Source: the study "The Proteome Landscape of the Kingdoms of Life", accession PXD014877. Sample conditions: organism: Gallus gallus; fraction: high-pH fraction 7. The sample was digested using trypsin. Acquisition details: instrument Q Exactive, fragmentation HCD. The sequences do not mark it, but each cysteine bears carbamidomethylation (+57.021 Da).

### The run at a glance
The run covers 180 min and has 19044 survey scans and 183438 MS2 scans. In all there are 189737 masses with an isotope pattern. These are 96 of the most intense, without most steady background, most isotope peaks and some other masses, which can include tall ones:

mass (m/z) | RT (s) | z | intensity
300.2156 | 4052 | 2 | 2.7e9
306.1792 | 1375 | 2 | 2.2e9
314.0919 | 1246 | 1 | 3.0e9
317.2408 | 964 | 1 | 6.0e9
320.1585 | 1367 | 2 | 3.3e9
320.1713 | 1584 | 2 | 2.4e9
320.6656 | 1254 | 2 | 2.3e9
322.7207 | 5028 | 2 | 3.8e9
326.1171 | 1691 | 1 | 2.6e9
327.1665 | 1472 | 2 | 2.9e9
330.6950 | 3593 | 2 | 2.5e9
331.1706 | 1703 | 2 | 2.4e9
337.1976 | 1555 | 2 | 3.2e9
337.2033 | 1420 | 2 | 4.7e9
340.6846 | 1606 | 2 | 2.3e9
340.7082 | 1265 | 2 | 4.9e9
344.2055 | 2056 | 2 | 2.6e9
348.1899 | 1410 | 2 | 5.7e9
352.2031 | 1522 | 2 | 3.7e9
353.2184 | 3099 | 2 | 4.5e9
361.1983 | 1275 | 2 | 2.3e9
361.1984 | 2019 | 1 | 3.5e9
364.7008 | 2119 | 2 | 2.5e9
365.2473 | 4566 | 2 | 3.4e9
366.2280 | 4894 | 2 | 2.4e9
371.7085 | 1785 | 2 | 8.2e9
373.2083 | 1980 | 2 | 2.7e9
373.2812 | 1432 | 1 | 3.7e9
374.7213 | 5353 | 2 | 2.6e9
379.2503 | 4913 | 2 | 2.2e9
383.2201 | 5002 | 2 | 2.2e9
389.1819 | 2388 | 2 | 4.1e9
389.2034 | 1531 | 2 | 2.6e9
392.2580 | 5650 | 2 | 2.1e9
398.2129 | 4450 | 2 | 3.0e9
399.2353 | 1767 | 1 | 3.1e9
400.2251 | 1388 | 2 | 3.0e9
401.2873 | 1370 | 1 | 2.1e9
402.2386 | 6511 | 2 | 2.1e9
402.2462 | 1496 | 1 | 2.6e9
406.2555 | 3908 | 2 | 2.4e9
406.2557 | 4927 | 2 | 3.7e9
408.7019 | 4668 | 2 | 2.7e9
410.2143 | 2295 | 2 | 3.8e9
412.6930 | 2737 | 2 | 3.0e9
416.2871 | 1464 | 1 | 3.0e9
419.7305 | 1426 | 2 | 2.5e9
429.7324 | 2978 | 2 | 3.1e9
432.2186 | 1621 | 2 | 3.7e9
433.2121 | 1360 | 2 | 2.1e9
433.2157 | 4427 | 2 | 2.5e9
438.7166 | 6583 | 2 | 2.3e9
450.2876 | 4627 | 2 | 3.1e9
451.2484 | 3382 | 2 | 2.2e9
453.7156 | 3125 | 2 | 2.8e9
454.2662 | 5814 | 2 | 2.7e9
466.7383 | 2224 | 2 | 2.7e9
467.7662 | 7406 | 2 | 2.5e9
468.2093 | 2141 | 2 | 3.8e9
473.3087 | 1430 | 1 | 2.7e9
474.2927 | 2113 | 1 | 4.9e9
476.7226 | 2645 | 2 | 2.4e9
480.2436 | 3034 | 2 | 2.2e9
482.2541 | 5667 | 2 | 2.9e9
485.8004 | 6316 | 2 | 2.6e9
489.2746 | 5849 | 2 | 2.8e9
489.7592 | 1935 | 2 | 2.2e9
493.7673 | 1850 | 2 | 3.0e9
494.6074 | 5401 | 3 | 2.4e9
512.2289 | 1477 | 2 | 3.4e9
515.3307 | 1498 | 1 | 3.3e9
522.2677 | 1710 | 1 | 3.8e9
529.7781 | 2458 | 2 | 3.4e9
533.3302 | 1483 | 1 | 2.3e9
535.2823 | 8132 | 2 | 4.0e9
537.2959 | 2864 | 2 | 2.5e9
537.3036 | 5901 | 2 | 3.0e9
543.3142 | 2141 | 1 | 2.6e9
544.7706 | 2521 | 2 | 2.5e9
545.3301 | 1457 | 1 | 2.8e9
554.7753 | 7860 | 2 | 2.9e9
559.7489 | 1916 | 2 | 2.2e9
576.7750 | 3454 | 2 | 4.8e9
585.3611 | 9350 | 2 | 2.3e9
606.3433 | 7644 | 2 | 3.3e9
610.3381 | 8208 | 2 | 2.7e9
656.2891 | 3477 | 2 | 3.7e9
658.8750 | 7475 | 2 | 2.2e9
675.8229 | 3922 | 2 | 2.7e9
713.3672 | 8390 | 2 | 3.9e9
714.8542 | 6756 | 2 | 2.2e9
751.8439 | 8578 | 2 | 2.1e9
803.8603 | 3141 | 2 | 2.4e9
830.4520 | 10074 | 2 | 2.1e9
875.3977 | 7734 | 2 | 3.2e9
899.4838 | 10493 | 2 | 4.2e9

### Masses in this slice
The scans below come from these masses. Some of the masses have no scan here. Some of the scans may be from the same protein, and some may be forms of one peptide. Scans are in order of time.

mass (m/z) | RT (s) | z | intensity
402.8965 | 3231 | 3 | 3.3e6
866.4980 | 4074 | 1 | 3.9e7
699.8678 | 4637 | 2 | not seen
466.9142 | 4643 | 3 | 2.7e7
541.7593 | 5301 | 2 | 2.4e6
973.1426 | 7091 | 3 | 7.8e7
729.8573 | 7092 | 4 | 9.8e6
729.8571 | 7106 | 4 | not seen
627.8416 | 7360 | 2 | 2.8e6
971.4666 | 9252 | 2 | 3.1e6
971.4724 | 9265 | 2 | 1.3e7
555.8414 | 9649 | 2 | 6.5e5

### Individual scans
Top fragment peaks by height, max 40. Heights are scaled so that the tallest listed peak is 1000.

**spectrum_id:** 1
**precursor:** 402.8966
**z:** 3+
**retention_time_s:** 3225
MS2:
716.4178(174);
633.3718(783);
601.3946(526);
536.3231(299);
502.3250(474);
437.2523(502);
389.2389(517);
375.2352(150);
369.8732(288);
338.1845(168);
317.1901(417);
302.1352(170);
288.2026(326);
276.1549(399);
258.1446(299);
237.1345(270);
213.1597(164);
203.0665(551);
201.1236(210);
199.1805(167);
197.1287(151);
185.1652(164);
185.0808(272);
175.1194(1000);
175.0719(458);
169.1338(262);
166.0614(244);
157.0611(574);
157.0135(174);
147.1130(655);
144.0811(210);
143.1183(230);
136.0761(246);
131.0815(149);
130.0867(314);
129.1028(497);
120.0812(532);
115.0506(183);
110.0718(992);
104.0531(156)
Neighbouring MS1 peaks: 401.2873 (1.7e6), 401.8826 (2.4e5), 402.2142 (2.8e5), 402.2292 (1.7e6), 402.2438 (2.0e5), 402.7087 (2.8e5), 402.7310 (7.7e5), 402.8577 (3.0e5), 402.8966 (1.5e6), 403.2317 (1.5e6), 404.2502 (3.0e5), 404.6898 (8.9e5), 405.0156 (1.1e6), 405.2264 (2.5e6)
Peaks accounted for: 110.0718 (immonium H), 136.0761 (immonium Y), 175.1194 (y1), 237.1345 (b2), 317.1901 (y5++), 338.1845 (HLS internal), 369.8732 (y9+++), 437.2523 (b4), 536.3231 (y4), 633.3718 (y5)
Top candidate: VHLSHPVYVR
Conf.: 0.99
Source protein: Parafibromin (CDC73, Q5ZLM0)

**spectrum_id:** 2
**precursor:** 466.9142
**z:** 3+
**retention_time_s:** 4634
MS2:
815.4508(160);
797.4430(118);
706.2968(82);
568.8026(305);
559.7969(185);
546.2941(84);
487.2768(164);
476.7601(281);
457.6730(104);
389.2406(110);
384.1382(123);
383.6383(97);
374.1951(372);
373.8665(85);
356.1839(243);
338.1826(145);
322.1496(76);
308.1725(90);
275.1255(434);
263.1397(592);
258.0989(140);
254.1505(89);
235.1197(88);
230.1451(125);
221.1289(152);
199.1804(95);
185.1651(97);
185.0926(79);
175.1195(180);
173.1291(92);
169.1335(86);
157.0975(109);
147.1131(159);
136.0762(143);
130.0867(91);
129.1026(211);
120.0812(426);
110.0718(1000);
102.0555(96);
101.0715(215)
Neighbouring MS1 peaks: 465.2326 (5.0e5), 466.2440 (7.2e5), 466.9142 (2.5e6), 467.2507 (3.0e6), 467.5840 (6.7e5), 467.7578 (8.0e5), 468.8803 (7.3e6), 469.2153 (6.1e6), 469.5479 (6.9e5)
Peaks accounted for: 101.0715 (immonium Q), 110.0718 (immonium H), 120.0812 (immonium F), 157.0975 (PS-CO internal), 185.0926 (PS internal), 235.1197 (HP internal), 263.1397 (y2), 275.1255 (b2), 308.1725 (b5++), 322.1496 (HPS internal), 338.1826 (TVH internal), 356.1839 (b3-H2O), 374.1951 (b3), 476.7601 (b8++), 487.2768 (b4), 559.7969 (b10-H2O++), 568.8026 (b10++), 797.4430 (b7-H2O), 815.4508 (b7)
Top candidate: HHVLQTVHPSPF
Conf.: 0.99
Source protein: Uracil-DNA glycosylase (ung, Q8AYC6)

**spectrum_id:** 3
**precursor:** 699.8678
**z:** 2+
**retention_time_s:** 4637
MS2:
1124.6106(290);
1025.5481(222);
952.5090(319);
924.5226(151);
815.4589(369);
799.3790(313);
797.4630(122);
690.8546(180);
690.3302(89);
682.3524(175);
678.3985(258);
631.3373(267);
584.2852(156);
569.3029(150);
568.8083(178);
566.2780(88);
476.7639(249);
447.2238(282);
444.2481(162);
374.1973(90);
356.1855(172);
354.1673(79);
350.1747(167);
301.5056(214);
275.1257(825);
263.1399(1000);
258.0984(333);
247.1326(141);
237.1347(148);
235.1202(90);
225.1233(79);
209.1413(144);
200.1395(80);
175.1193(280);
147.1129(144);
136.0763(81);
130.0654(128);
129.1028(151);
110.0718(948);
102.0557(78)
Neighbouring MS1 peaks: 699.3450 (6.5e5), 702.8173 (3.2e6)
The same neutral mass as scan 2, in a different charge state and at about the same time. Shared peaks include scan 2's b2, b3, b7, b8++, b10++ and y2.
Peaks accounted for: 110.0718 (immonium H), 209.1413 (HV-CO internal), 235.1202 (HP internal), 237.1347 (HV internal), 247.1326 (a2), 263.1399 (y2), 275.1257 (b2), 350.1747 (y3), 356.1855 (b3-H2O), 374.1973 (b3), 447.2238 (y4), 476.7639 (b8++), 566.2780 (y5-H2O), 568.8083 (b10++), 584.2852 (y5), 631.3373 (y11++), 690.8546 (parent-H2O++), 815.4589 (b7), 924.5226 (a8), 952.5090 (b8), 1025.5481 (y9), 1124.6106 (y10)
Top candidate: HHVLQTVHPSPF
Conf.: 0.99
Source protein: Uracil-DNA glycosylase (ung, Q8AYC6)

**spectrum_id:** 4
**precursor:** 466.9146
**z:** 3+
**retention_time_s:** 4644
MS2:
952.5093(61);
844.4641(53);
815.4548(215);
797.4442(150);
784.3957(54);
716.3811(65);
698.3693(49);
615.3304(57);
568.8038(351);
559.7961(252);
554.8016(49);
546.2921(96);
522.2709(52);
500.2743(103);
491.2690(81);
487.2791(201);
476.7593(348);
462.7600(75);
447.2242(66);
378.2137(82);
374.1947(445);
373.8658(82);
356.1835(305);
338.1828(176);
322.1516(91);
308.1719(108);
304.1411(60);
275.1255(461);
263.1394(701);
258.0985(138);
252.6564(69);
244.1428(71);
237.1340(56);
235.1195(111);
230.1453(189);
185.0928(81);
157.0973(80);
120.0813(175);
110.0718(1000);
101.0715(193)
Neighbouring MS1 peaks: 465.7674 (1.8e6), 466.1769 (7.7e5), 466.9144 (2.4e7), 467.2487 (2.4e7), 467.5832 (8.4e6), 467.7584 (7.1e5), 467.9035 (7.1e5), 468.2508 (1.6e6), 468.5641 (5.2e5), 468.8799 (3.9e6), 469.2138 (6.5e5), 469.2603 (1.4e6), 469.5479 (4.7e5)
The same neutral mass as scan 3, in a different charge state and at about the same time. The peaks in common include that scan's b2, b3, b7, b8, b8++, b10++, y2 and y4.
Peaks accounted for: 101.0715 (immonium Q), 110.0718 (immonium H), 120.0813 (immonium F), 157.0973 (PS-CO internal), 185.0928 (PS internal), 235.1195 (HP internal), 237.1340 (HV internal), 244.1428 (b4++), 263.1394 (y2), 275.1255 (b2), 304.1411 (HPS-H2O internal), 308.1719 (b5++), 322.1516 (HPS internal), 338.1828 (TVH internal), 356.1835 (b3-H2O), 374.1947 (b3), 447.2242 (y4), 476.7593 (b8++), 487.2791 (b4), 559.7961 (b10-H2O++), 568.8038 (b10++), 615.3304 (b5), 698.3693 (b6-H2O), 716.3811 (b6), 784.3957 (y7), 797.4442 (b7-H2O), 815.4548 (b7), 952.5093 (b8)
Top candidate: HHVLQTVHPSPF
Conf.: 0.99
Source protein: Uracil-DNA glycosylase (ung, Q8AYC6)

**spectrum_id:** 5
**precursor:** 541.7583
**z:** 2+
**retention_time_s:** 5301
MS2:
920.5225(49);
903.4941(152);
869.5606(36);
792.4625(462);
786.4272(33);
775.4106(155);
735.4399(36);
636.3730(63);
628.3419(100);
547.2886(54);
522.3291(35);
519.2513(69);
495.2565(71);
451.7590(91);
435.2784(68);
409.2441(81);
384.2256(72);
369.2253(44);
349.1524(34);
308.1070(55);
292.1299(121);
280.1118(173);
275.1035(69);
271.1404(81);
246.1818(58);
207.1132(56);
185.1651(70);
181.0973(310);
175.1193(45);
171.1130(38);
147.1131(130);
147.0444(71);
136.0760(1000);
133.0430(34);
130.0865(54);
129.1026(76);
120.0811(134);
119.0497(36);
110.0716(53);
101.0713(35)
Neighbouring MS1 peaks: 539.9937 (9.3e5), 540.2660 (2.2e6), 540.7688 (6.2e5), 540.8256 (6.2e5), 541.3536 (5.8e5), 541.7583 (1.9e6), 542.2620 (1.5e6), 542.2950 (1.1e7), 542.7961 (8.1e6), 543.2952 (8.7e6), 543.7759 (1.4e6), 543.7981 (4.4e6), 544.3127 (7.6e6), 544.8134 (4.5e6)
Peaks accounted for: 120.0811 (immonium F), 133.0430 (a1), 175.1193 (y1), 280.1118 (a2), 308.1070 (b2), 369.2253 (y3), 628.3419 (y6), 775.4106 (y7)
Top candidate: CFFSTAPPR
Conf.: 0.65
Not ruled out: none of these [0.35]
Source protein: Uracil-DNA glycosylase (ung, Q8AYC6), if the peptide is right

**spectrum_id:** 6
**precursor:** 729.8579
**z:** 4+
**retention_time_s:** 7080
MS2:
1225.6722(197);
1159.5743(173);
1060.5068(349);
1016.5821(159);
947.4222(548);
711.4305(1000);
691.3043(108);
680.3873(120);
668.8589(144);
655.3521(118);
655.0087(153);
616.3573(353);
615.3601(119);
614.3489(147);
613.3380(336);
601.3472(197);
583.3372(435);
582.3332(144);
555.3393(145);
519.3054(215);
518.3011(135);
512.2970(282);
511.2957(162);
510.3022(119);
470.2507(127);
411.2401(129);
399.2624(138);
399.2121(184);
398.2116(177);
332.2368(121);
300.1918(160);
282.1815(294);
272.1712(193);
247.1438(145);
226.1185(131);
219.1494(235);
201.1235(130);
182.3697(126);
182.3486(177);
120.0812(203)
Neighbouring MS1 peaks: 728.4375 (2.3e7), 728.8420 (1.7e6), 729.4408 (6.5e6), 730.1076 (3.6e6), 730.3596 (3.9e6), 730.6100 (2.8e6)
Peaks accounted for: 120.0812 (immonium F), 219.1494 (a2), 247.1438 (b2), 272.1712 (y2), 613.3380 (y11++), 655.0087 (y17+++), 668.8589 (y12-NH3++), 680.3873 (y6), 1225.6722 (y11)
Top candidate: VFEESTSSSPQQQQQPTFSLTAHVPR
Conf.: 0.60
Not ruled out: none of these [0.40]
Source protein: Probable cytosolic iron-sulfur protein assembly protein CIAO1 (CIAO1, A0A8V0ZD81), if the peptide is right
Likely co-fragmented peptide: VTVVLGAQWGDEGK/2 at m/z 729.88, with 201.1235 (b2), 300.1918 (b3), 399.2624 (b4), 691.3043 (y6), 947.4222 (y9), 1060.5068 (y10), 1159.5743 (y11)

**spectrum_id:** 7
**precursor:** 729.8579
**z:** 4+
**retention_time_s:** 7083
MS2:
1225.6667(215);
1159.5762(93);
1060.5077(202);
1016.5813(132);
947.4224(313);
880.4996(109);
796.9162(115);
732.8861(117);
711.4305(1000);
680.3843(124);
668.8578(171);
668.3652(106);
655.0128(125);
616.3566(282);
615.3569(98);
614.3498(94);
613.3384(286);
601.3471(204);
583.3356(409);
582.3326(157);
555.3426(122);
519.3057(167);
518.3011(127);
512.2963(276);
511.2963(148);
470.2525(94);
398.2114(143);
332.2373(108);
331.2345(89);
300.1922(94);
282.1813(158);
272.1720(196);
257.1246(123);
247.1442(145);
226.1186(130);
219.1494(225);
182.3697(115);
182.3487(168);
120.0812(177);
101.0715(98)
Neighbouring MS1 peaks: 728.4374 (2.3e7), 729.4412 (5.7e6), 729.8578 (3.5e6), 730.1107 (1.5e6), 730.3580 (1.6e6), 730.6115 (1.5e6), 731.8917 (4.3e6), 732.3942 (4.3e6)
Peaks accounted for: 101.0715 (immonium Q), 120.0812 (immonium F), 219.1494 (a2), 247.1442 (b2), 272.1720 (y2), 613.3384 (y11++), 655.0128 (y17+++), 668.3652 (y12-H2O++), 668.8578 (y12-NH3++), 680.3843 (y6), 732.8861 (y13-NH3++), 796.9162 (y14-NH3++), 880.4996 (y8), 1225.6667 (y11)
Top candidate: VFEESTSSSPQQQQQPTFSLTAHVPR
Conf.: 0.60
Not ruled out: none of these [0.40]
Source protein: Probable cytosolic iron-sulfur protein assembly protein CIAO1 (CIAO1, A0A8V0ZD81), if the peptide is right
Likely co-fragmented peptide: VTVVLGAQWGDEGK/2 at m/z 729.88, with 300.1922 (b3), 947.4224 (y9), 1060.5077 (y10), 1159.5762 (y11)

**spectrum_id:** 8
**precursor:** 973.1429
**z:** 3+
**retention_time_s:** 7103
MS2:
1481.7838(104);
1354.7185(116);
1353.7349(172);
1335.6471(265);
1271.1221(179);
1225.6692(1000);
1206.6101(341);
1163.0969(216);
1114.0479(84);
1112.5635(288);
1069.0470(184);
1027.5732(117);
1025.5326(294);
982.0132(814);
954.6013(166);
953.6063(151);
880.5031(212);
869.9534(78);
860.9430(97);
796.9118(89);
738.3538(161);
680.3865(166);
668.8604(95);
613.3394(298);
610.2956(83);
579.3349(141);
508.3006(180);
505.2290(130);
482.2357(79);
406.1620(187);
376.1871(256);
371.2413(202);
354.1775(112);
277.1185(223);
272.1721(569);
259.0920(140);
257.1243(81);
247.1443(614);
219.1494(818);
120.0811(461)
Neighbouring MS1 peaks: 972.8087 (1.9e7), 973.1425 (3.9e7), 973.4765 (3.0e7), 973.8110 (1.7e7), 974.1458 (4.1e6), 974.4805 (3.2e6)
Peaks accounted for: 120.0811 (immonium F), 219.1494 (a2), 247.1443 (b2), 257.1243 (QQ internal), 259.0920 (EE internal), 272.1721 (y2), 277.1185 (FE internal), 354.1775 (PQQ internal), 371.2413 (y3), 376.1871 (b3), 406.1620 (FEE internal), 482.2357 (PQQQ internal), 505.2290 (b4), 508.3006 (y4), 579.3349 (y5), 610.2956 (PQQQQ internal), 613.3394 (y11++), 668.8604 (y12-NH3++), 680.3865 (y6), 738.3538 (PQQQQQ internal), 796.9118 (y14-NH3++), 860.9430 (y15-NH3++), 880.5031 (y8), 982.0132 (y17++), 1025.5326 (y18++), 1027.5732 (y9), 1069.0470 (y19++), 1112.5635 (y20++), 1163.0969 (y21++), 1206.6101 (y22++), 1225.6692 (y11), 1271.1221 (y23++), 1335.6471 (y24++), 1353.7349 (y12), 1481.7838 (y13)
Top candidate: VFEESTSSSPQQQQQPTFSLTAHVPR as its M+1 isotope
Conf.: 0.99
Source protein: Probable cytosolic iron-sulfur protein assembly protein CIAO1 (CIAO1, A0A8V0ZD81)

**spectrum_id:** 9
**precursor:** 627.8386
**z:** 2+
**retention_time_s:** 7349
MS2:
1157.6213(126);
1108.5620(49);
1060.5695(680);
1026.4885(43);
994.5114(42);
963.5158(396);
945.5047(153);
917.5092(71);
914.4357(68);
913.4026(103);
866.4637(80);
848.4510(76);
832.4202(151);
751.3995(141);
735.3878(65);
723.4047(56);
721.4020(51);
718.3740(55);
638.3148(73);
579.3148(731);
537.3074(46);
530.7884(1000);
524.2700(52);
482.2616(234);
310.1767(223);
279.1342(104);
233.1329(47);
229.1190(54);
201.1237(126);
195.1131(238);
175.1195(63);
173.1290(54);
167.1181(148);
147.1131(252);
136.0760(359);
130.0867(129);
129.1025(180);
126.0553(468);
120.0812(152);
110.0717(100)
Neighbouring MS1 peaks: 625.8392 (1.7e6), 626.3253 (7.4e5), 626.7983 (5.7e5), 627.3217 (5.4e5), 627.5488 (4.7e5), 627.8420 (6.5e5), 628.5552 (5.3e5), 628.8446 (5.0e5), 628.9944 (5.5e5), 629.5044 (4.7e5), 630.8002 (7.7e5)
Peaks accounted for: 129.1025 (y1-H2O), 130.0867 (y1-NH3), 136.0760 (immonium Y), 147.1131 (y1), 167.1181 (a2), 173.1290 (SL-CO internal), 195.1131 (b2), 201.1237 (SL internal), 310.1767 (y2), 482.2616 (y8++), 524.2700 (PPSLE internal), 530.7884 (y9++), 537.3074 (y4), 579.3148 (y10++), 638.3148 (PPSLEN internal), 718.3740 (b7), 832.4202 (b8), 848.4510 (y7-H2O), 866.4637 (y7), 917.5092 (a9), 945.5047 (b9), 963.5158 (y8), 1060.5695 (y9), 1108.5620 (b10), 1157.6213 (y10)
Top candidate: PPPPSLENIYK
Conf.: 0.99
Source protein: Uracil-DNA glycosylase (ung, Q8AYC6)

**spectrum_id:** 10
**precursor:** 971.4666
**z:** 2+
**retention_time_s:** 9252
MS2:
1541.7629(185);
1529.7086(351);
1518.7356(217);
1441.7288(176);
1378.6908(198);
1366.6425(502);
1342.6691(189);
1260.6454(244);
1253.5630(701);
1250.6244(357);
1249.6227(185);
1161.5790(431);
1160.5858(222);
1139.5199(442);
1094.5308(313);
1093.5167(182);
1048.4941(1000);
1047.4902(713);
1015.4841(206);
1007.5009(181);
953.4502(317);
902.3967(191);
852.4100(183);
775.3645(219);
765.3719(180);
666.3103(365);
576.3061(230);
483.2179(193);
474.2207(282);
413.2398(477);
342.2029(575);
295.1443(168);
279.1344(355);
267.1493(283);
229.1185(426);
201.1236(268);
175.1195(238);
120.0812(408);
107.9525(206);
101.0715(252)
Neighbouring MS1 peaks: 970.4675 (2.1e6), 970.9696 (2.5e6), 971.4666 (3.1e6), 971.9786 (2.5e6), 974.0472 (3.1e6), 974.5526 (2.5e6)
Peaks accounted for: 175.1195 (y1), 201.1236 (a2), 229.1185 (b2), 342.2029 (b3), 413.2398 (b4), 576.3061 (b5), 765.3719 (y7), 852.4100 (y8), 953.4502 (y9), 1139.5199 (y11), 1253.5630 (y12), 1366.6425 (y13), 1529.7086 (y14)
Top candidate: DLLAYLNGETSTSSSIDR
Conf.: 0.90
Source protein: Parafibromin (CDC73, Q5ZLM0)
Likely co-fragmented peptide: VTEGLVDVILYHQPDDK/2 at m/z 971.00, with 474.2207 (y4), 902.3967 (y7), 1015.4841 (y8), 1342.6691 (y11), 1441.7288 (y12)

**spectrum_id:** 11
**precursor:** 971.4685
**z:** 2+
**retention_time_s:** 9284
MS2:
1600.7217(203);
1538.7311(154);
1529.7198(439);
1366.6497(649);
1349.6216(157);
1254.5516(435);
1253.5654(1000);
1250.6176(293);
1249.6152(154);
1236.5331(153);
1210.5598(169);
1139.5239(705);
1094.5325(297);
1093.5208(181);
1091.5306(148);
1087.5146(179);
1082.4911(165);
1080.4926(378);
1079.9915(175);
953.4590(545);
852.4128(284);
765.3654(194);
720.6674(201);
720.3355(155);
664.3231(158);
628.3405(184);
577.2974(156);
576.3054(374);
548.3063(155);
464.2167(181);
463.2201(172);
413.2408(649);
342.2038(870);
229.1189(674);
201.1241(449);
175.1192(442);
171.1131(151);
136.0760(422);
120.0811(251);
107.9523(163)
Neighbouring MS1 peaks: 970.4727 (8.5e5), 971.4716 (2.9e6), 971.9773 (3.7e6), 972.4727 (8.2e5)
The same precursor as scan 10. The peaks in common include scan 10's b5, y1, y8, y9, y11, y12, y13 and y14.
Peaks accounted for: 136.0760 (immonium Y), 175.1192 (y1), 201.1241 (a2), 229.1189 (b2), 342.2038 (b3), 413.2408 (b4), 548.3063 (a5), 576.3054 (b5), 577.2974 (y5), 664.3231 (y6), 852.4128 (y8), 953.4590 (y9), 1082.4911 (y10), 1139.5239 (y11), 1236.5331 (y12-NH3), 1253.5654 (y12), 1349.6216 (y13-NH3), 1366.6497 (y13), 1529.7198 (y14)
Top candidate: DLLAYLNGETSTSSSIDR
Conf.: 0.90
Source protein: Parafibromin (CDC73, Q5ZLM0)

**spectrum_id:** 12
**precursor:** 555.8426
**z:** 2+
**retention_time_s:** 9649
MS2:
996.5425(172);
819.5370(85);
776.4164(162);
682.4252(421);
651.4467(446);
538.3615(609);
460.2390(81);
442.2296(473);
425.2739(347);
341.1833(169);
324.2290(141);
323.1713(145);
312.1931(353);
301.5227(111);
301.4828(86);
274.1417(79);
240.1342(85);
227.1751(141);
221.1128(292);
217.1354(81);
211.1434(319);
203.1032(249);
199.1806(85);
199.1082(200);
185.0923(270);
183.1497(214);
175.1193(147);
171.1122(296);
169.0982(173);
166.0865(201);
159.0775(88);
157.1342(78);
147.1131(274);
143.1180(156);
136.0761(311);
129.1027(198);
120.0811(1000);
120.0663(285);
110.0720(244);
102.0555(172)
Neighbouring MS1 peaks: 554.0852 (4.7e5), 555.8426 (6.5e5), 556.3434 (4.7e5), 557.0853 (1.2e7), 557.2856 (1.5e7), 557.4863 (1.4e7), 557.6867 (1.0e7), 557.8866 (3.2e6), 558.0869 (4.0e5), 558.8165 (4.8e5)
Peaks accounted for: 102.0555 (y1-H2O), 120.0663 (y1), 169.0982 (PA internal), 171.1122 (a2), 183.1497 (PI-CO internal), 199.1082 (b2), 199.1806 (II-CO internal), 203.1032 (y2-H2O), 211.1434 (PI internal), 221.1128 (y2), 227.1751 (II internal), 240.1342 (PAA internal), 274.1417 (y3-H2O), 312.1931 (b3), 324.2290 (PII internal), 341.1833 (PAAT internal), 425.2739 (b4), 442.2296 (y5-H2O), 460.2390 (y5), 538.3615 (b5), 651.4467 (b6), 819.5370 (b8)
Top candidate: TPIIIIPAATT
Conf.: 0.99
Source protein: Parafibromin (CDC73, Q5ZLM0)

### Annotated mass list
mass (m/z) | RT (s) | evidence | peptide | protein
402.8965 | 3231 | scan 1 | VHLSHPVYVR | CDC73
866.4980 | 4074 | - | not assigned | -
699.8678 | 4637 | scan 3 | HHVLQTVHPSPF | ung
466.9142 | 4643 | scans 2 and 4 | HHVLQTVHPSPF | ung
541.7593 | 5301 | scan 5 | CFFSTAPPR (uncertain) | ung, if the peptide is right
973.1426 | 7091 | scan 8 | VFEESTSSSPQQQQQPTFSLTAHVPR as its M+1 isotope | CIAO1
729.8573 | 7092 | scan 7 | VFEESTSSSPQQQQQPTFSLTAHVPR (uncertain) | CIAO1, if the peptide is right
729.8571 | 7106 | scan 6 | VFEESTSSSPQQQQQPTFSLTAHVPR (uncertain) | CIAO1, if the peptide is right
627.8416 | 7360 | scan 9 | PPPPSLENIYK | ung
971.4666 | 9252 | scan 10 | DLLAYLNGETSTSSSIDR | CDC73
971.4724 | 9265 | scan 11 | DLLAYLNGETSTSSSIDR | CDC73
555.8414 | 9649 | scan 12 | TPIIIIPAATT | CDC73

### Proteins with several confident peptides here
- Scans 1, 10, 11 and 12: 3 peptides of Parafibromin (CDC73, Q5ZLM0). These scans cover residues 67-76, 93-110 and 359-369 of its 531 residues.
- Scans 2, 3, 4 and 9: 2 peptides of Uracil-DNA glycosylase (ung, Q8AYC6). These scans cover residues 160-170 and 256-267 of its 299 residues. Scan 5 may belong here too.